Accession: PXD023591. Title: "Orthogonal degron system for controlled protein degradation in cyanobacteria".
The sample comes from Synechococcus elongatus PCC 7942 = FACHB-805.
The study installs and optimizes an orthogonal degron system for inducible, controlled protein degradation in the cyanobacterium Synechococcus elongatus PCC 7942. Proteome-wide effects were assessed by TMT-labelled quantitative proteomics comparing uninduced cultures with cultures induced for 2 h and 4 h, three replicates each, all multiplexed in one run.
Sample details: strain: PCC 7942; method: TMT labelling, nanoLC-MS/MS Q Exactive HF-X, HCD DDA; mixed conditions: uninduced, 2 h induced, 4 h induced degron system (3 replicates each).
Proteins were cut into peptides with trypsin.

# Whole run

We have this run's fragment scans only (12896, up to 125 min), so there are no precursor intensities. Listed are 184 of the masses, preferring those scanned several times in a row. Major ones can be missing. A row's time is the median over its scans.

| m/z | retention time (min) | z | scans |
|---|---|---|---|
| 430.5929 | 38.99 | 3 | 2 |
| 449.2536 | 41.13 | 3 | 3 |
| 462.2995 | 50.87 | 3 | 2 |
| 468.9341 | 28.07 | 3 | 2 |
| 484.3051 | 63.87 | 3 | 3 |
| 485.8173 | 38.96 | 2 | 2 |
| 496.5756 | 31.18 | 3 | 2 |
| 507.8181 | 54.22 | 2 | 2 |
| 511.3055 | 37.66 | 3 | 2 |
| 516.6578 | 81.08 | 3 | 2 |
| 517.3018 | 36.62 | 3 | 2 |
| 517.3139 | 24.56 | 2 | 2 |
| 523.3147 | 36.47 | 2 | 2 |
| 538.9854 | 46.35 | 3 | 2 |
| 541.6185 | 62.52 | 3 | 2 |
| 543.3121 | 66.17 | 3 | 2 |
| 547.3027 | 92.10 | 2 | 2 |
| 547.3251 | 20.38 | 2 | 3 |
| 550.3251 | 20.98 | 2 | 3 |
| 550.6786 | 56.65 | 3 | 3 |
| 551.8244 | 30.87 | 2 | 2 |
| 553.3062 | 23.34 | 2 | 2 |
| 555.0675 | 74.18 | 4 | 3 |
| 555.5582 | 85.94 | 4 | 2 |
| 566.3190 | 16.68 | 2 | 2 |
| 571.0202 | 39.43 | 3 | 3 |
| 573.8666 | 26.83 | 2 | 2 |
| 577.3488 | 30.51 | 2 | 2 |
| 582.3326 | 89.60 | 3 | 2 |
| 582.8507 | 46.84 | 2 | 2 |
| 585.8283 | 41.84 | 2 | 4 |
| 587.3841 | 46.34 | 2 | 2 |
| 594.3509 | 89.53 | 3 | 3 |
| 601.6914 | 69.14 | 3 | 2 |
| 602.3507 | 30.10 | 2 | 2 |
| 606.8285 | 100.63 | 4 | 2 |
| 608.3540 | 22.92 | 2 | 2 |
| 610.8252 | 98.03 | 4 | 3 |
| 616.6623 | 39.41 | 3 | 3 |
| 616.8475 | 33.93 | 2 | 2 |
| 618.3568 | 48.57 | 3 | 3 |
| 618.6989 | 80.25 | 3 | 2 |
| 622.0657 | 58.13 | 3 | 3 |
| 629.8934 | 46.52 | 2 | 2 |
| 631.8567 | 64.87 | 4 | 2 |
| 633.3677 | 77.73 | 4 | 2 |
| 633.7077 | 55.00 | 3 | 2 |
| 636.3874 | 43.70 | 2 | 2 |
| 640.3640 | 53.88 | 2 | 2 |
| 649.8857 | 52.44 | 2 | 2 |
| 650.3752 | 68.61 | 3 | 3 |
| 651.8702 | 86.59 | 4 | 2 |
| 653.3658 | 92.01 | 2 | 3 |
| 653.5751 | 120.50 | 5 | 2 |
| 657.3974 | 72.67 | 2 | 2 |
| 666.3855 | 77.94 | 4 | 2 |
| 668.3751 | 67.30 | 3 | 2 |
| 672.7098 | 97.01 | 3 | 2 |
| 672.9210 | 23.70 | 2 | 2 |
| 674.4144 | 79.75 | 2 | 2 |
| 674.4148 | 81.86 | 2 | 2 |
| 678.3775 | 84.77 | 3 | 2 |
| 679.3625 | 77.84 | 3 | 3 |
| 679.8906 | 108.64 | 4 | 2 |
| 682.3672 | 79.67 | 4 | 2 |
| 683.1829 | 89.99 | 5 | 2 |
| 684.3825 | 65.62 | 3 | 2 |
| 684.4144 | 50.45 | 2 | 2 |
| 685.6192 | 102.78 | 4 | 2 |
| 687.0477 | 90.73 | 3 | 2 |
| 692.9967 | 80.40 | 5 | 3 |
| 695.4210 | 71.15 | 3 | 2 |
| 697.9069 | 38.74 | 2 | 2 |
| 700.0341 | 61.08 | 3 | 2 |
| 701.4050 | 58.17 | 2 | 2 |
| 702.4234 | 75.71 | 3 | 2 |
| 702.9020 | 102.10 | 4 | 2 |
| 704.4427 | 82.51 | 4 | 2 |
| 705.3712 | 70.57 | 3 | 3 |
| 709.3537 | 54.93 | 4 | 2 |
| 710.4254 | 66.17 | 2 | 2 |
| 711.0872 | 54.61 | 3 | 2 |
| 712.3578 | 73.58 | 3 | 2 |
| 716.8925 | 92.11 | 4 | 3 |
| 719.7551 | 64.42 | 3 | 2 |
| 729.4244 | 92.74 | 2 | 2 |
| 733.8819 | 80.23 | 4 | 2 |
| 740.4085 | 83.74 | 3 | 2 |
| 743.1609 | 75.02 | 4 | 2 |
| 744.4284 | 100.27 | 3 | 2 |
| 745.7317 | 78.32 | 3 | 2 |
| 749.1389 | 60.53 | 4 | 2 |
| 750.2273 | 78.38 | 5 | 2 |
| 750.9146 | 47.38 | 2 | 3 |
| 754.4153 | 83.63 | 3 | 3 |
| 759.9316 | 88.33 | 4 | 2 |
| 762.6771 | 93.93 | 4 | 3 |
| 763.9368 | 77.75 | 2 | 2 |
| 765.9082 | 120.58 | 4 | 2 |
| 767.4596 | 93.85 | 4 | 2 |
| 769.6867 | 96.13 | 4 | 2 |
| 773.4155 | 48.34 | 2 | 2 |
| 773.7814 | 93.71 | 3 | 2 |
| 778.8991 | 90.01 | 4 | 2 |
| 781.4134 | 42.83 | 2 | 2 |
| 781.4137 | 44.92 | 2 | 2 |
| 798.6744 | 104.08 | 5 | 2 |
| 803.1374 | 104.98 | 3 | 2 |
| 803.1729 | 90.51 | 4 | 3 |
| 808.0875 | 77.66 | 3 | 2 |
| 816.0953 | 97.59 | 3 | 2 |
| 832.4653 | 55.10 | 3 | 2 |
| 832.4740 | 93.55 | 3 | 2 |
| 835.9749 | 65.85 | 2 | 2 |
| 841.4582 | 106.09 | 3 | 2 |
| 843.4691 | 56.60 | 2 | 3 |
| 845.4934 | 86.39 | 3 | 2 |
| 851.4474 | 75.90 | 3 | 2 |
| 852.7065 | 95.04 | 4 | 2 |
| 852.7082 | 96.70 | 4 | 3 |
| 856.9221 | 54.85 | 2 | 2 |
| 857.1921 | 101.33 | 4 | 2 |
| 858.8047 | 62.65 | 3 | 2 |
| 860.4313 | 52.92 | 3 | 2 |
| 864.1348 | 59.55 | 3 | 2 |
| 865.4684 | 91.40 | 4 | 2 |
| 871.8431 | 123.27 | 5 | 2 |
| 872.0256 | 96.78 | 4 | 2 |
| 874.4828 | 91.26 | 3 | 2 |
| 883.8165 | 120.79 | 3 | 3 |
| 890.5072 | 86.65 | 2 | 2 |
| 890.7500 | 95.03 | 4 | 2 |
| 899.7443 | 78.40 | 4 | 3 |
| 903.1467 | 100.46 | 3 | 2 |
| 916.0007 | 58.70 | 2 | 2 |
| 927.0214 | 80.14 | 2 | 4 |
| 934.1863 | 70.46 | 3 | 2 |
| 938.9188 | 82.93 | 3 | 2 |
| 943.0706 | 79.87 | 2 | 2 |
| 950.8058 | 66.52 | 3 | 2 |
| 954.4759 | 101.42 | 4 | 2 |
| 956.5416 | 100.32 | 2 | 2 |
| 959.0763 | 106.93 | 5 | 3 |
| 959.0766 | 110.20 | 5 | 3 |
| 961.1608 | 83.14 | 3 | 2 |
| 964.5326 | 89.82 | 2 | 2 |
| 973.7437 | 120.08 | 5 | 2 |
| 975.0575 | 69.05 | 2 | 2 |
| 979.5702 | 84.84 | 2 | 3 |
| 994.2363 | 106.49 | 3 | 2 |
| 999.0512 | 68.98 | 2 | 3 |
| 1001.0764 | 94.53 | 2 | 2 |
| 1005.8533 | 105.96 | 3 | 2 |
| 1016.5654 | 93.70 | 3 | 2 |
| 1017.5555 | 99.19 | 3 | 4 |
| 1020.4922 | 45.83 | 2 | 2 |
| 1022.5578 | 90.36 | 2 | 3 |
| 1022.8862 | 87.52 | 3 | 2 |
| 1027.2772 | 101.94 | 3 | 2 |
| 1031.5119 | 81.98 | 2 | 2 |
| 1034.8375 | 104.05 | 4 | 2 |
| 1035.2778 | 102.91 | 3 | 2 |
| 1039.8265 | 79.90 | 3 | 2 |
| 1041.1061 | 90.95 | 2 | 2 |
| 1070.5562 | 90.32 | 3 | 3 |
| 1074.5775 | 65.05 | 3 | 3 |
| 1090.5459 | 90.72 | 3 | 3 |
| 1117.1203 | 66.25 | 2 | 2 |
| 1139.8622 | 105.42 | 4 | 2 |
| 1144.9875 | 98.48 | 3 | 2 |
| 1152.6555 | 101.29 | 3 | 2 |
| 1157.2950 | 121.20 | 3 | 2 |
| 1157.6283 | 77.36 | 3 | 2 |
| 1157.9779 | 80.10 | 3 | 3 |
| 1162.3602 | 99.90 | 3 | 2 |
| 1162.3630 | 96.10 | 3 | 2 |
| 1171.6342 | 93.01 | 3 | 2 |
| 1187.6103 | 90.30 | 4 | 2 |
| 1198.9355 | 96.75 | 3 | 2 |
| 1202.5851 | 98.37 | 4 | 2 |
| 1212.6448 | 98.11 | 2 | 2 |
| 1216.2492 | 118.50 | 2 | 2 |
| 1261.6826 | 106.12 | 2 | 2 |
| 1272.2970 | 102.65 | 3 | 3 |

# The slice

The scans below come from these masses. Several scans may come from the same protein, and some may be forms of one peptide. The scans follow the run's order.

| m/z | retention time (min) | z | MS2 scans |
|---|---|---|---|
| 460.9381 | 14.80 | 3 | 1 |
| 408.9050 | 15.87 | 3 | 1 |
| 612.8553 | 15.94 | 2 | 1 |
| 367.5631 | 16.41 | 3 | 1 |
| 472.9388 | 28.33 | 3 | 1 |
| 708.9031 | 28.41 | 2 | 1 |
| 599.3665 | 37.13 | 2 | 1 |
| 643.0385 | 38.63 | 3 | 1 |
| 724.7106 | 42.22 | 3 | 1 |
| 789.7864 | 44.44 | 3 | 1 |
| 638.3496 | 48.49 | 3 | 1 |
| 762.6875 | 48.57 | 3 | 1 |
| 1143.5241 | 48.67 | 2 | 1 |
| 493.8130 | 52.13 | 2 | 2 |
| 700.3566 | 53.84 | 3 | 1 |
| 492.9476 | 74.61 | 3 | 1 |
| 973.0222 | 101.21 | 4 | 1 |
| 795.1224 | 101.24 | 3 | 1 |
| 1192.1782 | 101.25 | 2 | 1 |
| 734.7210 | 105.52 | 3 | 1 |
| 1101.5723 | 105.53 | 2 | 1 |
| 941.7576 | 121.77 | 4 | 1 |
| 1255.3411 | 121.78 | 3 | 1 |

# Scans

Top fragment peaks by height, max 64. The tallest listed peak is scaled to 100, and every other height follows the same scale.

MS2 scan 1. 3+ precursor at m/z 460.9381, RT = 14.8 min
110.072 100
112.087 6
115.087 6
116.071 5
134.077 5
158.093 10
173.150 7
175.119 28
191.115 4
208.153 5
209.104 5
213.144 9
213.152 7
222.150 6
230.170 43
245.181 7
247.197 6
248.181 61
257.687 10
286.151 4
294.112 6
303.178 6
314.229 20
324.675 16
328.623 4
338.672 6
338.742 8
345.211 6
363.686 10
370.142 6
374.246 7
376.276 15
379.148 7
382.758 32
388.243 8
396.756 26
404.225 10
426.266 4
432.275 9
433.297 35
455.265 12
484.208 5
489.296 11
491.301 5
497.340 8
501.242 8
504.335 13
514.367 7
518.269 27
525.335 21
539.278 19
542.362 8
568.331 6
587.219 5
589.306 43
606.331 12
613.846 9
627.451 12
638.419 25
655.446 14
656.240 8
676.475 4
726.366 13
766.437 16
Best hit: (tmt)-RGVLHANTGAR
Confidence: 99%
Source protein: Small ribosomal subunit protein bS20 (rpsT, Q31N19)
Annotated peaks:
  110.072 imm H
  112.087 imm R-NH3
  158.093 y1-NH3
  175.119 y1
  209.104 int(HA)
  213.144 b2-H2O²⁺
  222.150 b2²⁺
  230.170 intact tag
  286.151 y3-NH3
  303.178 y3
  363.686 y7²⁺
  388.243 b5-NH3²⁺
  396.756 b5²⁺
  404.225 y4
  426.266 b2-NH3
  432.275 b6²⁺
  455.265 precursor-NH3³⁺
  489.296 b7²⁺
  501.242 y5-NH3
  514.367 a3
  518.269 y5
  525.335 b3-NH3
  542.362 b3
  568.331 b9²⁺
  589.306 y6
  627.451 a4
  638.419 b4-NH3
  655.446 b4
  726.366 y7

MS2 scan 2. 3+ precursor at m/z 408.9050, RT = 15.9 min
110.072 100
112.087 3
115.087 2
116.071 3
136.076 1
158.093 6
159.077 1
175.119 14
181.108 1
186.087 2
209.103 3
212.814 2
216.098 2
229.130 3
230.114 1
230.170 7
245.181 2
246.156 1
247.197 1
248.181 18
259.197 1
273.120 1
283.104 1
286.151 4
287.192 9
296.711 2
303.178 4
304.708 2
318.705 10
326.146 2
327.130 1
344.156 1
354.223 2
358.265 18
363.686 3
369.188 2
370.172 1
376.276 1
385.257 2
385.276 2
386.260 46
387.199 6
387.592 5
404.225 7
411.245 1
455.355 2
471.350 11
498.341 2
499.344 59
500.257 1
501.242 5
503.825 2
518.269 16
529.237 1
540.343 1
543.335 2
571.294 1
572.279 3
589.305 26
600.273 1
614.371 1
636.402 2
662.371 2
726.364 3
Compared with scan 1, this peptide measures about 156.10 Da lighter. The peaks in common include scan 1's y1, y3, y4, y5, y6, y7 and y7²⁺. Moved by the same mass, divided by the ion's charge: that scan's b3 to 386.260 (b2 here), b4 to 499.344 (b3 here), b5²⁺ to 318.705 (b4²⁺ here), b6²⁺ to 354.223 (b5²⁺ here), b7²⁺ to 411.245 (b6²⁺ here).
Best hit: (tmt)-GVLHANTGAR
Confidence: 99%
Source protein: Small ribosomal subunit protein bS20 (rpsT, Q31N19)
Annotated peaks:
  110.072 imm H
  112.087 imm R-NH3
  158.093 y1-NH3
  159.077 int(TG)
  175.119 y1
  181.108 int(HA-CO)
  186.087 int(AN)
  209.103 int(HA)
  216.098 int(NT)
  229.130 y2-NH3
  230.114 int(TGA)
  230.170 intact tag
  246.156 y2
  259.197 a1
  273.120 int(NTG)
  286.151 y3-NH3
  287.192 b1
  303.178 y3
  318.705 b4²⁺
  344.156 int(ANTG)
  354.223 b5²⁺
  358.265 a2
  363.686 y7²⁺
  386.260 b2
  387.199 y4-NH3
  404.225 y4
  411.245 b6²⁺
  471.350 a3
  499.344 b3
  500.257 y5-H2O
  501.242 y5-NH3
  518.269 y5
  571.294 y6-H2O
  572.279 y6-NH3
  589.305 y6
  636.402 b4
  726.364 y7

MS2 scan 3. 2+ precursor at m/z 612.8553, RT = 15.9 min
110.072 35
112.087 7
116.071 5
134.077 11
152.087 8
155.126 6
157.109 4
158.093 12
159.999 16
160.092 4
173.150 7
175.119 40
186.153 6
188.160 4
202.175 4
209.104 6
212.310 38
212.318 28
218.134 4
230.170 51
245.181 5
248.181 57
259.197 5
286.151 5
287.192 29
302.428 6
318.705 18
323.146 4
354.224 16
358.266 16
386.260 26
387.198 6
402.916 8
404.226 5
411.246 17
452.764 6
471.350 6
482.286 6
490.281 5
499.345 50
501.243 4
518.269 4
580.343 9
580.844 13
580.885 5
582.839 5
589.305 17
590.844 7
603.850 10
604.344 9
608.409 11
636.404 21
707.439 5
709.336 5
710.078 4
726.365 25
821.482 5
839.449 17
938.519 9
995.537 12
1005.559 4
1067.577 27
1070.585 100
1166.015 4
The same neutral mass as scan 2, in a different charge state and at about the same time. The peaks in common include that scan's b4, b5²⁺, b6²⁺, y1, y4, y5, y6 and y7.
Best hit: (tmt)-GVLHANTGAR
Confidence: 99%
Source protein: Small ribosomal subunit protein bS20 (rpsT, Q31N19)
Annotated peaks:
  110.072 imm H
  112.087 imm R-NH3
  157.109 y1-H2O
  158.093 y1-NH3
  175.119 y1
  209.104 int(HA)
  230.170 intact tag
  259.197 a1
  286.151 y3-NH3
  287.192 b1
  323.146 int(HAN)
  354.224 b5²⁺
  358.266 a2
  386.260 b2
  387.198 y4-NH3
  404.226 y4
  411.246 b6²⁺
  452.764 b7-H2O²⁺
  471.350 a3
  490.281 b8²⁺
  499.345 b3
  501.243 y5-NH3
  518.269 y5
  589.305 y6
  603.850 precursor-H2O²⁺
  604.344 precursor-NH3²⁺
  608.409 a4
  636.404 b4
  707.439 b5
  709.336 y7-NH3
  726.365 y7
  821.482 b6
  839.449 y8
  938.519 y9

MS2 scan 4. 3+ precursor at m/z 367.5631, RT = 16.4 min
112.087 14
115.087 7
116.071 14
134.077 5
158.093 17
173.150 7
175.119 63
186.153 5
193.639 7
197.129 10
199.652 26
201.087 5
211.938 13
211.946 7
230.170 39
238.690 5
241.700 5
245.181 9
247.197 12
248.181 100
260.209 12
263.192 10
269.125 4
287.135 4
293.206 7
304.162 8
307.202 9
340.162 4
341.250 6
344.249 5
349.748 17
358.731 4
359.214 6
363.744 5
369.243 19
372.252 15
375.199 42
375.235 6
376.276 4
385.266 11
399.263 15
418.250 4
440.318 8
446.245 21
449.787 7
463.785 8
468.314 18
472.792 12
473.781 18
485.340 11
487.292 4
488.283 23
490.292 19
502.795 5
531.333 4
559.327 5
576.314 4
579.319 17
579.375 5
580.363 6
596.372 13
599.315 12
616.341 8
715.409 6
Best hit: (tmt)-RVQIAER
Confidence: 99%
Source protein: Small ribosomal subunit protein bS20 (rpsT, Q31N19)
Annotated peaks:
  112.087 imm R-NH3
  158.093 y1-NH3
  175.119 y1
  193.639 b1²⁺
  230.170 intact tag
  287.135 y2-NH3
  304.162 y2
  307.202 b3²⁺
  363.744 b4²⁺
  375.199 y3
  399.263 b5²⁺
  463.785 b6²⁺
  468.314 b2-NH3
  485.340 b2
  488.283 y4
  596.372 b3-NH3
  599.315 y5-NH3
  616.341 y5
  715.409 y6

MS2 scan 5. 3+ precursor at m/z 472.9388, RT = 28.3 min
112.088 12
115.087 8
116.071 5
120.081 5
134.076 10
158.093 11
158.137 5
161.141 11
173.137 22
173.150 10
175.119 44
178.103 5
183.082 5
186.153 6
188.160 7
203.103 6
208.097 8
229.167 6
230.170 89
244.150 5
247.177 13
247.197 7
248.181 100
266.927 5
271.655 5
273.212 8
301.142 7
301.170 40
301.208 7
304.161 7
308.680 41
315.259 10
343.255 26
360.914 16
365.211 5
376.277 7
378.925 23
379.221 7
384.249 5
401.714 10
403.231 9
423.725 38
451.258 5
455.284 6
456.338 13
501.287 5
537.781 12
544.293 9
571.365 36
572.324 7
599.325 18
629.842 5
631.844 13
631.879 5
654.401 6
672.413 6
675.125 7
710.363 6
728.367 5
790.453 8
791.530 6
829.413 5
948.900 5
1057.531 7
Best hit: (tmt)-IIDTEGRVER
Confidence: 99%
Source protein: Large ribosomal subunit protein bL31 (rpmE, Q31L35)
Annotated peaks:
  112.088 imm R-NH3
  158.093 y1-NH3
  175.119 y1
  230.170 intact tag
  271.655 y4-NH3²⁺
  304.161 y2
  308.680 y5²⁺
  315.259 a1
  343.255 b1
  403.231 y3
  423.725 y7²⁺
  456.338 b2
  537.781 y9²⁺
  571.365 b3
  599.325 y5-NH3
  654.401 b4-H2O
  672.413 b4
  728.367 y6-NH3
  829.413 y7-NH3
  1057.531 y9-NH3

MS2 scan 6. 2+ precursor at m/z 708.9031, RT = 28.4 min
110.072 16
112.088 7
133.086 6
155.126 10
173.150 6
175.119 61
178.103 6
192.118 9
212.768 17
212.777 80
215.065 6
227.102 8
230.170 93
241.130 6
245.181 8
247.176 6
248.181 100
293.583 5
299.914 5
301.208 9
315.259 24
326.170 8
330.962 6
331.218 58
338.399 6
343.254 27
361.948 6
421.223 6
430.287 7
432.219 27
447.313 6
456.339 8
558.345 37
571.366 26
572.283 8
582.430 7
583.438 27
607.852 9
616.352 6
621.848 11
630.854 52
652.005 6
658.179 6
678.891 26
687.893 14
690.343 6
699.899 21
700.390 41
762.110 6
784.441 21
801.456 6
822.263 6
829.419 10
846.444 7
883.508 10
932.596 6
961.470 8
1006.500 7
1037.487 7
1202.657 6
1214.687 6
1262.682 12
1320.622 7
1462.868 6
Same neutral mass as scan 5, in a different charge state and at about the same time. The peaks in common include scan 5's b1, b2, b3 and y1.
Best hit: (tmt)-IIDTEGRVER
Confidence: 99%
Source protein: Large ribosomal subunit protein bL31 (rpmE, Q31L35)
Annotated peaks:
  112.088 imm R-NH3
  175.119 y1
  230.170 intact tag
  315.259 a1
  343.254 b1
  456.339 b2
  571.366 b3
  616.352 y5
  621.848 b9²⁺
  699.899 precursor-H2O²⁺
  700.390 precursor-NH3²⁺
  801.456 b5
  829.419 y7-NH3
  846.444 y7
  961.470 y8

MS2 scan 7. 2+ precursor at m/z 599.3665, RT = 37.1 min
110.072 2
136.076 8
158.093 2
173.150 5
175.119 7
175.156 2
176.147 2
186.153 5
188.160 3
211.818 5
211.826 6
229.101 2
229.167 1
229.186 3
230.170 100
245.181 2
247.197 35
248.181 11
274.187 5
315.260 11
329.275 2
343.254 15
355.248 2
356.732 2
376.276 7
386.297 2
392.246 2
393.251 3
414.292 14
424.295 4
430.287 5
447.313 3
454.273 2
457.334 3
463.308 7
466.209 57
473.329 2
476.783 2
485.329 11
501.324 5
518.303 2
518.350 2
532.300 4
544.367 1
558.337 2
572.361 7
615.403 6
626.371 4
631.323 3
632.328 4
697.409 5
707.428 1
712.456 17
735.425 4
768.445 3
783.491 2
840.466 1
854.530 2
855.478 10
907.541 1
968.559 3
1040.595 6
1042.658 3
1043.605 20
Best hit: (tmt)-LSAAYSK(tmt)
Confidence: 99%
Source protein: Small ribosomal subunit protein bS20 (rpsT, Q31N19)
Annotated peaks:
  136.076 imm Y
  230.170 intact tag
  315.260 a1
  343.254 b1
  376.276 y1
  430.287 b2
  463.308 y2
  473.329 a3
  501.324 b3
  544.367 a4
  572.361 b4
  626.371 y3
  697.409 y4
  707.428 a5
  735.425 b5
  768.445 y5
  855.478 y6
Apparently also in the isolation window: (tmt)-LAAPPAAK(tmt) (2+, m/z 598.89): b2 414.292, y2 447.313, b3 485.329, y3 518.350, y4 615.403, y5 712.456, y6 783.491, y7 854.530

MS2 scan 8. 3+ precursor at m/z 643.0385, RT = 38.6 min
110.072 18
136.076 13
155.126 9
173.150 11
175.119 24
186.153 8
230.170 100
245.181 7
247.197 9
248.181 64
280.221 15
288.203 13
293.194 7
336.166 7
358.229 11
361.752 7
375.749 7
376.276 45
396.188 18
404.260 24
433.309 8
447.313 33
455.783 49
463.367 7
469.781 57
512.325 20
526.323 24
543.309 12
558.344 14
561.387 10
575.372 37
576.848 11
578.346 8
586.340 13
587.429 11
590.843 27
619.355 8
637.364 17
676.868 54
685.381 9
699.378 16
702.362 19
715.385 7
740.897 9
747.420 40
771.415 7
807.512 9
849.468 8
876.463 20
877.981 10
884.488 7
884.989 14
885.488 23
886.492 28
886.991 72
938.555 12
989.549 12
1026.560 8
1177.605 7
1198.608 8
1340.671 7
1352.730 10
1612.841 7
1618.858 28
Best hit: (tmt)-K(tmt)YGMLEGDQAK(tmt)
Confidence: 99%
Source protein: Large ribosomal subunit protein bL31 (rpmE, Q31L35)
Annotated peaks:
  136.076 imm Y
  230.170 intact tag
  375.749 b2²⁺
  376.276 y1
  404.260 b3²⁺
  447.313 y2
  469.781 b4²⁺
  526.323 b5²⁺
  558.344 y3-NH3
  575.372 y3
  587.429 b1
  590.843 b6²⁺
  619.355 b7²⁺
  637.364 precursor-NH3³⁺
  676.868 b8²⁺
  740.897 b9²⁺
  747.420 y5
  807.512 b3
  876.463 y6
  938.555 b4
  989.549 y7
  1177.605 y9
  1340.671 y10
  1352.730 b8

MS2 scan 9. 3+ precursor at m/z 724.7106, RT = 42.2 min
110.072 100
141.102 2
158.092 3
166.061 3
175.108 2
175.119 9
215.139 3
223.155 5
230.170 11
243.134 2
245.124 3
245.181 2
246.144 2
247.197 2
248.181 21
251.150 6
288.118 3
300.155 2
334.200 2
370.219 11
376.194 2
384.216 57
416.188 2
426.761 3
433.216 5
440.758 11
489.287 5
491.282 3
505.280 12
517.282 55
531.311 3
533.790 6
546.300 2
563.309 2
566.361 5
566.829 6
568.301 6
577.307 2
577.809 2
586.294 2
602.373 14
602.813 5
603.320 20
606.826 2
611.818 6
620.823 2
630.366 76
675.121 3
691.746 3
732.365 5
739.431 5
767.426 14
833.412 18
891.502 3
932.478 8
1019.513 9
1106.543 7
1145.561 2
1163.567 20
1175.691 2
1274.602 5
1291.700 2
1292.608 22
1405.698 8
Best hit: (tmt)-TGEIHLEGSSVTEGIGNSR
Confidence: 99%
Source protein: cysteine synthase (Synpcc7942_0171, Q31RW6)
Annotated peaks:
  110.072 imm H
  158.092 y1-NH3
  175.119 y1
  215.139 int(EI-CO)
  223.155 int(IH-CO)
  230.170 intact tag
  243.134 int(EI)
  245.124 y2-NH3
  251.150 int(IH)
  288.118 int(TEG)
  300.155 int(GEI)
  376.194 y3
  384.216 b5²⁺
  416.188 y4-NH3
  433.216 y4
  440.758 b6²⁺
  489.287 a3
  505.280 b7²⁺
  517.282 b3
  533.790 b8²⁺
  546.300 y5
  568.301 b9-H2O²⁺
  577.307 b9²⁺
  577.809 b9²⁺ 13C
  586.294 y6-NH3
  602.373 a4
  603.320 y6
  611.818 b10-H2O²⁺
  620.823 b10²⁺
  630.366 b4
  732.365 y7
  739.431 a5
  767.426 b5
  833.412 y8
  932.478 y9
  1019.513 y10
  1106.543 y11
  1145.561 y12-H2O
  1163.567 y12
  1274.602 y13-H2O
  1292.608 y13
  1405.698 y14

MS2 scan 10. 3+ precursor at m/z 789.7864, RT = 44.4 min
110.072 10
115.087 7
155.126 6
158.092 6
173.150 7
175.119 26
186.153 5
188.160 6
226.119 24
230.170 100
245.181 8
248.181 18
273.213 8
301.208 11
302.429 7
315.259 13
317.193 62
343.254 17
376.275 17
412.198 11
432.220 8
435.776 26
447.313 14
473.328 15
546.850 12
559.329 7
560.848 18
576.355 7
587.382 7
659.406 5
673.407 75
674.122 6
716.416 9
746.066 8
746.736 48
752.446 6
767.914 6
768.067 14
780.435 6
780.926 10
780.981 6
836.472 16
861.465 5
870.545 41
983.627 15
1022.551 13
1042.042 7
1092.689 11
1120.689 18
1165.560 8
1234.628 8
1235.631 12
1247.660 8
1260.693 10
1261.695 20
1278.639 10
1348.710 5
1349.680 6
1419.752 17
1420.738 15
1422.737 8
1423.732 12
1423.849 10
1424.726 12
Best hit: (tmt)-PK(tmt)ADIHPQWYPEAK(tmt)
Confidence: 99%
Source protein: Large ribosomal subunit protein bL31 (rpmE, Q31L35)
Annotated peaks:
  110.072 imm H
  230.170 intact tag
  376.275 y1
  412.198 int(PQW)
  435.776 b4²⁺
  447.313 y2
  559.329 y3-NH3
  560.848 b6²⁺
  576.355 y3
  673.407 y4
  836.472 y5
  870.545 b4
  983.627 b5
  1022.551 y6
  1092.689 a6
  1120.689 b6
  1247.660 y8

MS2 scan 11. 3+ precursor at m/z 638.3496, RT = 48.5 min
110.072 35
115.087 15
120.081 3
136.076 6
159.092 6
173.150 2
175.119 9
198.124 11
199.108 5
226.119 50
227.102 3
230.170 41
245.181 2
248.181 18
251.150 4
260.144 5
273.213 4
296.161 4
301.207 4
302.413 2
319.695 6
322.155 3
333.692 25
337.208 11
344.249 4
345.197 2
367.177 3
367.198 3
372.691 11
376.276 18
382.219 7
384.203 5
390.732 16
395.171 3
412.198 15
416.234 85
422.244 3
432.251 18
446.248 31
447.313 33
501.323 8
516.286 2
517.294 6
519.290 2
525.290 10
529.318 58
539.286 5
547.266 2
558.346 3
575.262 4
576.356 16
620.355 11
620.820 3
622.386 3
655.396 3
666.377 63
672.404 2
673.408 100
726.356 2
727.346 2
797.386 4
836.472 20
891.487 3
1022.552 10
Relative to scan 10, the neutral mass is about 454.31 Da lighter. Shared peaks include scan 10's y1, y2, y3, y4, y5 and y6. Moved by the same mass, divided by the ion's charge: that scan's b4 to 416.234 (b2 here), b5 to 529.318 (b3 here), b6 to 666.377 (b4 here), b6²⁺ to 333.692 (b4²⁺ here).
Best hit: (tmt)-ADIHPQWYPEAK(tmt)
Confidence: 99%
Source protein: Large ribosomal subunit protein bL31 (rpmE, Q31L35)
Annotated peaks:
  110.072 imm H
  136.076 imm Y
  159.092 imm W
  198.124 int(PQ-CO)
  199.108 int(PE-CO)
  226.119 int(PQ)
  227.102 int(PE)
  230.170 intact tag
  251.150 int(IH)
  273.213 a1
  301.207 b1
  333.692 b4²⁺
  337.208 y4²⁺
  376.276 y1
  382.219 b5²⁺
  412.198 int(PQW)
  416.234 b2
  446.248 b6²⁺
  447.313 y2
  501.323 a3
  529.318 b3
  539.286 b7²⁺
  558.346 y3-H2O
  575.262 int(PQWY)
  576.356 y3
  620.820 b8²⁺
  655.396 y4-H2O
  666.377 b4
  673.408 y4
  836.472 y5
  891.487 b6
  1022.552 y6

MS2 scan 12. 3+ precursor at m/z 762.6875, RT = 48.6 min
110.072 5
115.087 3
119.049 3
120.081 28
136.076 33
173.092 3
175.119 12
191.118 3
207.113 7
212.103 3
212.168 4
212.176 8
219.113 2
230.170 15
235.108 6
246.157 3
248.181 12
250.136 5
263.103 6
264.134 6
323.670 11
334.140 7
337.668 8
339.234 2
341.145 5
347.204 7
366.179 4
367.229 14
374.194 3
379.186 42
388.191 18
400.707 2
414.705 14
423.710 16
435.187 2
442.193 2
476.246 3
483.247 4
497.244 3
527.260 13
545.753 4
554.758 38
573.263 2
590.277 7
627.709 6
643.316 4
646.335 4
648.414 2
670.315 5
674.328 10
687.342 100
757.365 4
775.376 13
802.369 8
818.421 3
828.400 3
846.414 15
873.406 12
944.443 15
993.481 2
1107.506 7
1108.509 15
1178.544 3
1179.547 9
Best hit: (tmt)-HC(cam)FTAFDAYAADPNETAR
Confidence: 99%
Source protein: Small ribosomal subunit protein bS20 (rpsT, Q31N19)
Annotated peaks:
  110.072 imm H
  120.081 imm F
  136.076 imm Y
  173.092 int(TA)
  175.119 y1
  191.118 int(AF-CO)
  207.113 int(AY-CO)
  212.103 int(PN)
  219.113 int(AF)
  230.170 intact tag
  235.108 int(AY)
  246.157 y2
  263.103 int(FD)
  264.134 b2²⁺
  334.140 int(AFD)
  337.668 b3²⁺
  339.234 a1
  341.145 int(PNE)
  347.204 y3
  367.229 b1
  379.186 b4-H2O²⁺
  388.191 b4²⁺
  414.705 b5-H2O²⁺
  423.710 b5²⁺
  435.187 int(TAFD)
  442.193 int(PNET)
  476.246 y4
  497.244 b6²⁺
  527.260 b2
  545.753 b7-H2O²⁺
  554.758 b7²⁺
  573.263 y5-NH3
  646.335 a3
  670.315 y6-NH3
  674.328 b3
  687.342 y6
  757.365 b4-H2O
  775.376 b4
  802.369 y7
  818.421 a5
  828.400 b5-H2O
  846.414 b5
  873.406 y8
  944.443 y9
  993.481 b6
  1107.506 y10
  1108.509 b7
  1178.544 y11
  1179.547 b8

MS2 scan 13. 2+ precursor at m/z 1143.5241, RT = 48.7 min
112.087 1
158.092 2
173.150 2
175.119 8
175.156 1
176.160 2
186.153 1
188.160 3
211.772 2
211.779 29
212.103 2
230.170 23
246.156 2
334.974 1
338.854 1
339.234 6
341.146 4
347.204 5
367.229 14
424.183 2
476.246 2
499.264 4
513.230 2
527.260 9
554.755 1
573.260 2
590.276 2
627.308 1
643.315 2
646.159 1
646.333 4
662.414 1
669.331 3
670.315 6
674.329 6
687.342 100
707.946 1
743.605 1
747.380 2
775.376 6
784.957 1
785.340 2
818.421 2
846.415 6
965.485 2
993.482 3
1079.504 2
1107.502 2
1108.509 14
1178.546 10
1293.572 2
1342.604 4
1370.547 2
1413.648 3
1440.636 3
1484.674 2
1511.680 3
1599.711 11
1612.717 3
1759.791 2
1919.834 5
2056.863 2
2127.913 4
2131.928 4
Same neutral mass as scan 12, in a different charge state and at about the same time. Shared peaks include scan 12's b7, y1, y2, y3, y4, y6, y10 and y11.
Best hit: (tmt)-HC(cam)FTAFDAYAADPNETAR
Confidence: 99%
Source protein: Small ribosomal subunit protein bS20 (rpsT, Q31N19)
Annotated peaks:
  112.087 imm R-NH3
  158.092 y1-NH3
  175.119 y1
  212.103 int(PN)
  230.170 intact tag
  246.156 y2
  339.234 a1
  341.146 int(PNE)
  347.204 y3
  367.229 b1
  476.246 y4
  499.264 a2
  513.230 int(PNETA)
  527.260 b2
  573.260 y5-NH3
  646.333 a3
  669.331 y6-H2O
  670.315 y6-NH3
  674.329 b3
  687.342 y6
  747.380 a4
  775.376 b4
  785.340 y7-NH3
  818.421 a5
  846.415 b5
  965.485 a6
  993.482 b6
  1107.502 y10
  1108.509 b7
  1178.546 y11
  1293.572 y12
  1342.604 b9
  1413.648 b10
  1440.636 y13
  1484.674 b11
  1511.680 y14
  1599.711 b12
  1612.717 y15
  1759.791 y16
  1919.834 y17

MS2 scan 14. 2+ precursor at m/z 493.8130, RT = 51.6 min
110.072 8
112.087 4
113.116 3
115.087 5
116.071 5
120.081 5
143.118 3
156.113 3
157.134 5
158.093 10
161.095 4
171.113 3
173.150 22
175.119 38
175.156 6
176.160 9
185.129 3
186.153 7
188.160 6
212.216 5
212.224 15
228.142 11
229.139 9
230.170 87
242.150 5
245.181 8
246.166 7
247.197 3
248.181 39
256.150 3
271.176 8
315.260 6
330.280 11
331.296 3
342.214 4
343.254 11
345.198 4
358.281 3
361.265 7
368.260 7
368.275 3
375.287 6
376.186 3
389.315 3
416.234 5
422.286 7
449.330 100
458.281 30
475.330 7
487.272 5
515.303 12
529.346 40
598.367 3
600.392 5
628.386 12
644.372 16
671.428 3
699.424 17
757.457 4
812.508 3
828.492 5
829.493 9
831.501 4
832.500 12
Best hit: (tmt)-DLIGALR
Confidence: 98%
Source protein: DUF1350 domain-containing protein (Synpcc7942_1022, Q31PG7)
Annotated peaks:
  112.087 imm R-NH3
  158.093 y1-NH3
  175.119 y1
  230.170 intact tag
  242.150 int(IGA)
  271.176 y2-NH3
  342.214 y3-NH3
  345.198 b1
  458.281 b2
  529.346 y5
  600.392 a4
  628.386 b4
  671.428 a5
  699.424 b5
  812.508 b6

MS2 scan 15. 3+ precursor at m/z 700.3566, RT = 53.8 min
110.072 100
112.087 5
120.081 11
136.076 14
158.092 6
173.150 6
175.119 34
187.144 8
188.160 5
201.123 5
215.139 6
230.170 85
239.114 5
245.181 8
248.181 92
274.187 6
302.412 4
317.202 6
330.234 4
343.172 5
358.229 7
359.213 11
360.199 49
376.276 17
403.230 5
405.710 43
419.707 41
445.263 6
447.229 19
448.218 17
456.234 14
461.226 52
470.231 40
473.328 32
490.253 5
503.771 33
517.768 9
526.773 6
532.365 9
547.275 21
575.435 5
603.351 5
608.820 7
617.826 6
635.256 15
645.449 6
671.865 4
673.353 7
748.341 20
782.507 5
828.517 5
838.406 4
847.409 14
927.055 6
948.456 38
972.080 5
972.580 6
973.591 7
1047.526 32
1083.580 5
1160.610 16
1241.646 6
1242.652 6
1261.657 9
Best hit: (tmt)-EMGPGHTIVTVLC(cam)DGGAR
Confidence: 99%
Source protein: cysteine synthase (Synpcc7942_0171, Q31RW6)
Annotated peaks:
  110.072 imm H
  112.087 imm R-NH3
  158.092 y1-NH3
  175.119 y1
  187.144 int(TI-CO)
  201.123 int(VT)
  215.139 int(TI)
  230.170 intact tag
  239.114 int(HT)
  343.172 y4-NH3
  359.213 b1
  360.199 y4
  419.707 b6²⁺
  461.226 b7-H2O²⁺
  470.231 b7²⁺
  490.253 b2
  517.768 b8-H2O²⁺
  526.773 b8²⁺
  547.275 b3
  617.826 b10-H2O²⁺
  635.256 y6
  748.341 y7
  838.406 b6
  847.409 y8
  948.456 y9
  1047.526 y10
  1160.610 y11
  1261.657 y12

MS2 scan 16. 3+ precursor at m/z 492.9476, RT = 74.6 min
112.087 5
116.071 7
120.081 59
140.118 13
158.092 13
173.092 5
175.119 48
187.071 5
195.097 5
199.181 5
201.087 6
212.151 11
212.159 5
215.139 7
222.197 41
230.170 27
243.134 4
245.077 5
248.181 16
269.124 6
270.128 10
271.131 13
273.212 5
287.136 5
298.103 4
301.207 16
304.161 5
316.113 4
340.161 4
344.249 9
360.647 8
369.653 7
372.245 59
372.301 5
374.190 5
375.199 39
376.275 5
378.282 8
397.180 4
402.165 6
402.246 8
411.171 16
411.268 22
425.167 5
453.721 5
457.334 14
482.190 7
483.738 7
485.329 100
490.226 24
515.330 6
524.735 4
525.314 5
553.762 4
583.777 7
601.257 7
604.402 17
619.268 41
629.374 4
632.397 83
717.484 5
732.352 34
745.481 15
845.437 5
Best hit: (tmt)-AALFIIEDAER
Confidence: 99%
Source protein: cysteine synthase (Synpcc7942_0171, Q31RW6)
Annotated peaks:
  112.087 imm R-NH3
  120.081 imm F
  158.092 y1-NH3
  173.092 int(AE-CO)
  175.119 y1
  187.071 int(DA)
  201.087 int(AE)
  215.139 int(IE-CO)
  230.170 intact tag
  243.134 int(IE)
  245.077 int(ED)
  273.212 a1
  287.136 y2-NH3
  298.103 int(EDA-H2O)
  301.207 b1
  304.161 y2
  316.113 int(EDA)
  344.249 a2
  372.245 b2
  375.199 y3
  457.334 a3
  485.329 b3
  490.226 y4
  601.257 y5-H2O
  604.402 a4
  619.268 y5
  632.397 b4
  717.484 a5
  732.352 y6
  745.481 b5
  845.437 y7

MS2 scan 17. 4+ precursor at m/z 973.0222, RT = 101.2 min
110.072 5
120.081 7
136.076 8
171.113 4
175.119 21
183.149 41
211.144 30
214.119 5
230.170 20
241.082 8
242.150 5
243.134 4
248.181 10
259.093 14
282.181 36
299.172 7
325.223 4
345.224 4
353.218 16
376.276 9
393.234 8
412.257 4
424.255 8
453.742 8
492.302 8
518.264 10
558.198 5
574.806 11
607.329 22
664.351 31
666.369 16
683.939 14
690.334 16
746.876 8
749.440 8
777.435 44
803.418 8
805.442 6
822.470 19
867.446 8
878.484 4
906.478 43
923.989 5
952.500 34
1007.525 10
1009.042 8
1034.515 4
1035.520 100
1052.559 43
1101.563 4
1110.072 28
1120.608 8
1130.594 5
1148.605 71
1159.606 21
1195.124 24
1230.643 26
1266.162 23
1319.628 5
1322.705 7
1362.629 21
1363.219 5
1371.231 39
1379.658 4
Best hit: (tmt)-YVDGLEELPIAAAVDSLGLQLLPQGC(cam)DRPSHGLR
Confidence: 99%
Source protein: PDZ/DHR/GLGF (Synpcc7942_1394, Q31NE5)
Annotated peaks:
  110.072 imm H
  136.076 imm Y
  171.113 int(GL)
  175.119 y1
  183.149 int(LP-CO)
  211.144 int(LP)
  214.119 int(AAA)
  230.170 intact tag
  241.082 int(EE-H2O)
  242.150 int(LQ)
  243.134 int(LE)
  259.093 int(EE)
  282.181 int(PIA)
  299.172 int(GLQ)
  345.224 y3
  353.218 int(PIAA)
  393.234 b1
  412.257 int(LGLQ)
  424.255 int(PIAAA)
  492.302 b2
  558.198 int(PQGC(cam)D)
  607.329 b3
  664.351 b4
  666.369 y6
  690.334 y12²⁺
  746.876 y13²⁺
  749.440 a5
  777.435 b5
  803.418 y14²⁺
  805.442 y7-NH3
  822.470 y7
  867.446 y15²⁺
  878.484 a6
  906.478 b6
  923.989 y16²⁺
  952.500 y17²⁺
  1007.525 a7
  1009.042 y18²⁺
  1035.520 b7
  1052.559 y19²⁺
  1101.563 y20-NH3²⁺
  1110.072 y20²⁺
  1120.608 a8
  1130.594 b8-H2O
  1148.605 b8
  1159.606 y21²⁺
  1195.124 y22²⁺
  1230.643 y23²⁺
  1266.162 y24²⁺
  1322.705 y25²⁺
  1362.629 y12-NH3
  1371.231 y26²⁺
  1379.658 y12

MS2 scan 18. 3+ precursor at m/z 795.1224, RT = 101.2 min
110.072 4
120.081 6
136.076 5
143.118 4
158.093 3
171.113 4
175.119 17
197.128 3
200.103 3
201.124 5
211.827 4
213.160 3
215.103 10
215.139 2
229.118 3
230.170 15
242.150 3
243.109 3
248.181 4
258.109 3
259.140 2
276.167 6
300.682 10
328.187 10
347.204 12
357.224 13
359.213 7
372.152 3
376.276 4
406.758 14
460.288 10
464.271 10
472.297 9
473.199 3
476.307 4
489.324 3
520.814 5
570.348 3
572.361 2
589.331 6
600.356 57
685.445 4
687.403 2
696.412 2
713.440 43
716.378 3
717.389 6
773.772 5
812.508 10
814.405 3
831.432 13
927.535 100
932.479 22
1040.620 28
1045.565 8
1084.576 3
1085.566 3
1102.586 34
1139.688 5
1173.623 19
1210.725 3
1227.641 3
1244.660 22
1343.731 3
Best hit: (tmt)-ELQIVDLVAAGLTNQEIATR
Confidence: 99%
Source protein: Transcriptional regulator, LuxR family (Synpcc7942_2264, Q31KX5)
Annotated peaks:
  143.118 int(VA-CO)
  158.093 y1-NH3
  171.113 int(VA)
  175.119 y1
  197.128 int(LT-H2O)
  200.103 int(AAG)
  201.124 int(DL-CO)
  213.160 int(IV)
  215.103 int(VD)
  215.139 int(LT)
  229.118 int(DL)
  230.170 intact tag
  242.150 int(LQ)
  243.109 int(NQ)
  258.109 int(QE)
  259.140 y2-NH3
  276.167 y2
  328.187 int(IVD)
  347.204 y3
  359.213 b1
  372.152 int(NQE)
  460.288 y4
  472.297 b2
  473.199 int(TNQE)
  572.361 a3
  589.331 y5
  600.356 b3
  685.445 a4
  696.412 b4-NH3
  713.440 b4
  717.389 y6
  812.508 b5
  814.405 y7-NH3
  831.432 y7
  927.535 b6
  932.479 y8
  1040.620 b7
  1045.565 y9
  1084.576 y10-H2O
  1085.566 y10-NH3
  1102.586 y10
  1139.688 b8
  1173.623 y11
  1210.725 b9
  1227.641 y12-NH3
  1244.660 y12
  1343.731 y13

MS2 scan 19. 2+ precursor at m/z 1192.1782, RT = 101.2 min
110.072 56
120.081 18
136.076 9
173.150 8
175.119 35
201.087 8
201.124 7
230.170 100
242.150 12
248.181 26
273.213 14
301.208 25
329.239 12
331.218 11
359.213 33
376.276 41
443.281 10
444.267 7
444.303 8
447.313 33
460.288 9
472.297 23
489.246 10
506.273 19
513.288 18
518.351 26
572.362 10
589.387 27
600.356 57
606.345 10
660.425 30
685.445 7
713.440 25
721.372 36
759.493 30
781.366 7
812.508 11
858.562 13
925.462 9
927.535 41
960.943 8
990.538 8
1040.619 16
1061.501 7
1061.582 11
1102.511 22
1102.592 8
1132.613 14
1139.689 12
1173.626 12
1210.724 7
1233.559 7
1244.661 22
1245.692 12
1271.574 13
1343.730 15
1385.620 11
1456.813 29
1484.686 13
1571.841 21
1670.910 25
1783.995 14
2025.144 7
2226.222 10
The same neutral mass as scan 18, at another charge and at about the same time. Recurring here: scan 18's b8, b9, y1, y4, y10, y11, y12 and y13.
Best hit: (tmt)-ELQIVDLVAAGLTNQEIATR
Confidence: 99%
Source protein: Transcriptional regulator, LuxR family (Synpcc7942_2264, Q31KX5)
Annotated peaks:
  175.119 y1
  230.170 intact tag
  242.150 int(VAA)
  331.218 a1
  359.213 b1
  444.303 a2
  460.288 y4
  472.297 b2
  572.362 a3
  600.356 b3
  685.445 a4
  713.440 b4
  812.508 b5
  927.535 b6
  1040.619 b7
  1102.592 y10
  1139.689 b8
  1173.626 y11
  1210.724 b9
  1244.661 y12
  1343.730 y13
  1456.813 y14
  1571.841 y15
  1670.910 y16
  1783.995 y17
  2025.144 y19

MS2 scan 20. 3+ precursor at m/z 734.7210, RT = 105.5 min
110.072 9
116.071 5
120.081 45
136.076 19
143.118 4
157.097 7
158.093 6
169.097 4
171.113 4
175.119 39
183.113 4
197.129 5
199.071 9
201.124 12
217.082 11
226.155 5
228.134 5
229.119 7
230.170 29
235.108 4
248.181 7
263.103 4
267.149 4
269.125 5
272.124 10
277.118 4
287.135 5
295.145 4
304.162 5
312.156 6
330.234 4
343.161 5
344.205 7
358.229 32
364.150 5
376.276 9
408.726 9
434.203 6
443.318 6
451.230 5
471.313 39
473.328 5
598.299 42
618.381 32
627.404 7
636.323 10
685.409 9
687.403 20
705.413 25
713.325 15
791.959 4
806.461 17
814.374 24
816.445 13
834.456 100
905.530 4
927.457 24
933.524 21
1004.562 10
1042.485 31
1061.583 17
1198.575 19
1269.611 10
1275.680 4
Best hit: (tmt)-QIFSEVAGVDLTDFFER
Confidence: 90%
Source protein: PDZ/DHR/GLGF (Synpcc7942_1394, Q31NE5)
Annotated peaks:
  120.081 imm F
  143.118 int(VA-CO)
  157.097 int(GV)
  158.093 y1-NH3
  171.113 int(VA)
  175.119 y1
  199.071 int(SE-H2O)
  201.124 int(EV-CO)
  217.082 int(SE)
  228.134 int(VAG)
  229.119 int(EV)
  230.170 intact tag
  235.108 int(FS)
  263.103 int(DF)
  267.149 int(FF-CO)
  272.124 int(GVD)
  277.118 int(FE)
  287.135 y2-NH3
  295.145 int(FF)
  304.162 y2
  330.234 a1
  343.161 int(AGVD)
  358.229 b1
  364.150 int(FSE)
  434.203 y3-NH3
  443.318 a2
  451.230 y3
  471.313 b2
  598.299 y4
  618.381 b3
  687.403 b4-H2O
  705.413 b4
  713.325 y5
  806.461 a5
  814.374 y6
  816.445 b5-H2O
  834.456 b5
  905.530 a6
  927.457 y7
  933.524 b6
  1004.562 b7
  1042.485 y8
  1061.583 b8
  1198.575 y10
  1269.611 y11
  1275.680 b10

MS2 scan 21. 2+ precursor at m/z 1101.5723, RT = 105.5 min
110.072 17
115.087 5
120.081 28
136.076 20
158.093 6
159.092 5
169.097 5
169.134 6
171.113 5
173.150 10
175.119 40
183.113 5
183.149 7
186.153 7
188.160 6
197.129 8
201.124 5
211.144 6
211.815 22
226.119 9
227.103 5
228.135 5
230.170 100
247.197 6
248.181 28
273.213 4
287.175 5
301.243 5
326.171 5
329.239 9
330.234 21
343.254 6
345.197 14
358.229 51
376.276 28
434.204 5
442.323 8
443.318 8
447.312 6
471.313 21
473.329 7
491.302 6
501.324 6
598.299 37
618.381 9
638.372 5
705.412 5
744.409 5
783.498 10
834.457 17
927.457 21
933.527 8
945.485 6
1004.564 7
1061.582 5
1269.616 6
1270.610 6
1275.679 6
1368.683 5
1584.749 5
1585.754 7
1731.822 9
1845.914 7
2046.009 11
The same neutral mass as scan 20, at another charge and at about the same time. Recurring here: that scan's b6, b7, b8, b10, y1, y4, y7 and y11.
Best hit: (tmt)-QIFSEVAGVDLTDFFER
Confidence: 99%
Source protein: PDZ/DHR/GLGF (Synpcc7942_1394, Q31NE5)
Annotated peaks:
  120.081 imm F
  158.093 y1-NH3
  171.113 int(VA)
  175.119 y1
  228.135 int(VAG)
  230.170 intact tag
  330.234 a1
  358.229 b1
  434.204 y3-NH3
  443.318 a2
  471.313 b2
  598.299 y4
  618.381 b3
  705.412 b4
  834.457 b5
  927.457 y7
  933.527 b6
  1004.564 b7
  1061.582 b8
  1269.616 y11
  1270.610 y11 13C
  1275.679 b10
  1368.683 y12
  1584.749 y14
  1585.754 y14 13C
  1731.822 y15

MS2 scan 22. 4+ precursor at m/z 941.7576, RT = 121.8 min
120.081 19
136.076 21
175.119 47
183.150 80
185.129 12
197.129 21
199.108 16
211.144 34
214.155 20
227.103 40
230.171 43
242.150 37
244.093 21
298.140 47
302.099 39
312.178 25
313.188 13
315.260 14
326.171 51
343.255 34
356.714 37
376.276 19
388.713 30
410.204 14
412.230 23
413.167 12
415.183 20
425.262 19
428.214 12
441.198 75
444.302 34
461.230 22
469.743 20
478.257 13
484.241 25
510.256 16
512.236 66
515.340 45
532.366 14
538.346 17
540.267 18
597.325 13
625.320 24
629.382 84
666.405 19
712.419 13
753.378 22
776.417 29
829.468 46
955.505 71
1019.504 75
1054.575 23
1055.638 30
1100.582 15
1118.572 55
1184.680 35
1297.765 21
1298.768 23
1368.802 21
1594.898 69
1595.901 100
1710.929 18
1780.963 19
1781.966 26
Best hit: (tmt)-ITANM(ox)QDVPIDDAIQIADPEALEIIYQLLHR
Confidence: 99%
Source protein: cysteine synthase (Synpcc7942_0171, Q31RW6)
Annotated peaks:
  136.076 imm Y
  175.119 y1
  230.171 intact tag
  298.140 int(PEA)
  302.099 int(DDA)
  312.178 y2
  313.188 int(AIQ)
  315.260 a1
  326.171 int(PID)
  343.255 b1
  413.167 int(ADPE)
  415.183 int(IDDA)
  425.262 y3
  428.214 int(DAIQ)
  441.198 int(PIDD)
  444.302 b2
  512.236 int(PIDDA)
  515.340 b3
  538.346 y4
  540.267 int(PEALE)
  625.320 int(PIDDAI)
  629.382 b4
  666.405 y5
  712.419 b5-CH4SO
  776.417 b5
  829.468 y6
  955.505 b7-CH4SO
  1019.504 b7
  1054.575 b8-CH4SO
  1055.638 y8
  1118.572 b8
  1184.680 y9
  1297.765 y10
  1298.768 y10 13C
  1368.802 y11
  1594.898 y13
  1595.901 y13 13C
  1780.963 y15
  1781.966 y15 13C

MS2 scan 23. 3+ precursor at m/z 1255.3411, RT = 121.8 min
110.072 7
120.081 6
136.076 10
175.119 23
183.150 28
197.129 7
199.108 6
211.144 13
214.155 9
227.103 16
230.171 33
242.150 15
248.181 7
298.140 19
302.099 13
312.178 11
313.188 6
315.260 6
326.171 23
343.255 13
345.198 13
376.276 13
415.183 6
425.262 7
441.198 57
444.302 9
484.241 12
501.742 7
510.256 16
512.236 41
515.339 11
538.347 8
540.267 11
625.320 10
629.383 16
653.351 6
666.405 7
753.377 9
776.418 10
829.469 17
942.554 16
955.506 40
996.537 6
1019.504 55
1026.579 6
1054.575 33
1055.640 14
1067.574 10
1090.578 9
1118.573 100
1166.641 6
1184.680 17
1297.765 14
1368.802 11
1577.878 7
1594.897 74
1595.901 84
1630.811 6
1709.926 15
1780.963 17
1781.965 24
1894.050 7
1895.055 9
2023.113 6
Same neutral mass as scan 22, in a different charge state and at about the same time. Shared peaks include that scan's y5, y6, y8, y9, y10, y11, y13 and y15.
Best hit: (tmt)-ITANM(ox)QDVPIDDAIQIADPEALEIIYQLLHR
Confidence: 99%
Source protein: cysteine synthase (Synpcc7942_0171, Q31RW6)
Annotated peaks:
  110.072 imm H
  136.076 imm Y
  175.119 y1
  183.150 int(PI-CO)
  197.129 int(VP)
  199.108 int(PE-CO)
  211.144 int(PI)
  214.155 int(IQ-CO)
  227.103 int(PE)
  230.171 intact tag
  242.150 int(IQ)
  298.140 int(PEA)
  302.099 int(DDA)
  312.178 y2
  313.188 int(AIQ)
  315.260 a1
  326.171 int(PID)
  343.255 b1
  415.183 int(IDDA)
  425.262 y3
  441.198 int(PIDD)
  444.302 b2
  512.236 int(PIDDA)
  515.339 b3
  538.347 y4
  540.267 int(PEALE)
  625.320 int(PIDDAI)
  629.383 b4
  653.351 int(PEALEI)
  666.405 y5
  776.418 b5
  829.469 y6
  942.554 y7
  955.506 b7-CH4SO
  1019.504 b7
  1054.575 b8-CH4SO
  1055.640 y8
  1090.578 a8
  1118.573 b8
  1184.680 y9
  1297.765 y10
  1368.802 y11
  1577.878 y13-NH3
  1594.897 y13
  1595.901 y13 13C
  1709.926 y14
  1780.963 y15
  1781.965 y15 13C
  1894.050 y16
  1895.055 y16 13C

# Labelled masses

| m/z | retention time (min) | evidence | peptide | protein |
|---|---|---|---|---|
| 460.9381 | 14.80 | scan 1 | (tmt)-RGVLHANTGAR | rpsT |
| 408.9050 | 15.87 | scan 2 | (tmt)-GVLHANTGAR | rpsT |
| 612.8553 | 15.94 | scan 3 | (tmt)-GVLHANTGAR | rpsT |
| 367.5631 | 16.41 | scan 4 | (tmt)-RVQIAER | rpsT |
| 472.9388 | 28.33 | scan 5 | (tmt)-IIDTEGRVER | rpmE |
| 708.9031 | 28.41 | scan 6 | (tmt)-IIDTEGRVER | rpmE |
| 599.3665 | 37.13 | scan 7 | (tmt)-LSAAYSK(tmt) | rpsT |
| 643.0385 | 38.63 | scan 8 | (tmt)-K(tmt)YGMLEGDQAK(tmt) | rpmE |
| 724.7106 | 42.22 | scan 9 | (tmt)-TGEIHLEGSSVTEGIGNSR | cysteine synthase (Q31RW6) |
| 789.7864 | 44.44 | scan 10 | (tmt)-PK(tmt)ADIHPQWYPEAK(tmt) | rpmE |
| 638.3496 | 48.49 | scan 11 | (tmt)-ADIHPQWYPEAK(tmt) | rpmE |
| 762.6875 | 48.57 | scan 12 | (tmt)-HC(cam)FTAFDAYAADPNETAR | rpsT |
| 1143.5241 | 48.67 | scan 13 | (tmt)-HC(cam)FTAFDAYAADPNETAR | rpsT |
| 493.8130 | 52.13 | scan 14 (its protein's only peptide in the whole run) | (tmt)-DLIGALR | DUF1350 domain-containing protein (Q31PG7) (rests on one peptide) |
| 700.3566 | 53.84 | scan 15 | (tmt)-EMGPGHTIVTVLC(cam)DGGAR | cysteine synthase (Q31RW6) |
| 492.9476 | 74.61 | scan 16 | (tmt)-AALFIIEDAER | cysteine synthase (Q31RW6) |
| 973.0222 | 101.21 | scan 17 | (tmt)-YVDGLEELPIAAAVDSLGLQLLPQGC(cam)DRPSHGLR | PDZ/DHR/GLGF (Q31NE5) |
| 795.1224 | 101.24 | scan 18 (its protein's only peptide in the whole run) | (tmt)-ELQIVDLVAAGLTNQEIATR | Transcriptional regulator, LuxR family (Q31KX5) (rests on one peptide) |
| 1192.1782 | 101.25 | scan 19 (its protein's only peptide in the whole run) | (tmt)-ELQIVDLVAAGLTNQEIATR | Transcriptional regulator, LuxR family (Q31KX5) (rests on one peptide) |
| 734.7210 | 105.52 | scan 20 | (tmt)-QIFSEVAGVDLTDFFER | PDZ/DHR/GLGF (Q31NE5) |
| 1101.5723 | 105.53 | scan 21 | (tmt)-QIFSEVAGVDLTDFFER | PDZ/DHR/GLGF (Q31NE5) |
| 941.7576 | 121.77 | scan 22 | (tmt)-ITANM(ox)QDVPIDDAIQIADPEALEIIYQLLHR | cysteine synthase (Q31RW6) |
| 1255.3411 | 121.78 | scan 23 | (tmt)-ITANM(ox)QDVPIDDAIQIADPEALEIIYQLLHR | cysteine synthase (Q31RW6) |

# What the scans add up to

- Scans 1, 2, 3, 4, 7, 12 and 13: 5 peptides of Small ribosomal subunit protein bS20 (rpsT, Q31N19). These scans cover residues 10-16, 34-51, 58-64 and 71-81 of its 98 residues.
- Scans 5, 6, 8, 10 and 11: 4 peptides of Large ribosomal subunit protein bL31 (rpmE, Q31L35). These scans cover residues 2-15, 51-60 and 64-74 of its 77 residues.
- Scans 9, 15, 16, 22 and 23: 4 peptides of cysteine synthase (Synpcc7942_0171, Q31RW6). These scans cover residues 91-101, 261-310 and 332-349 of its 372 residues.
- Scans 17, 20 and 21: 2 peptides of PDZ/DHR/GLGF (Synpcc7942_1394, Q31NE5). These scans cover residues 430-480 of its 587 residues.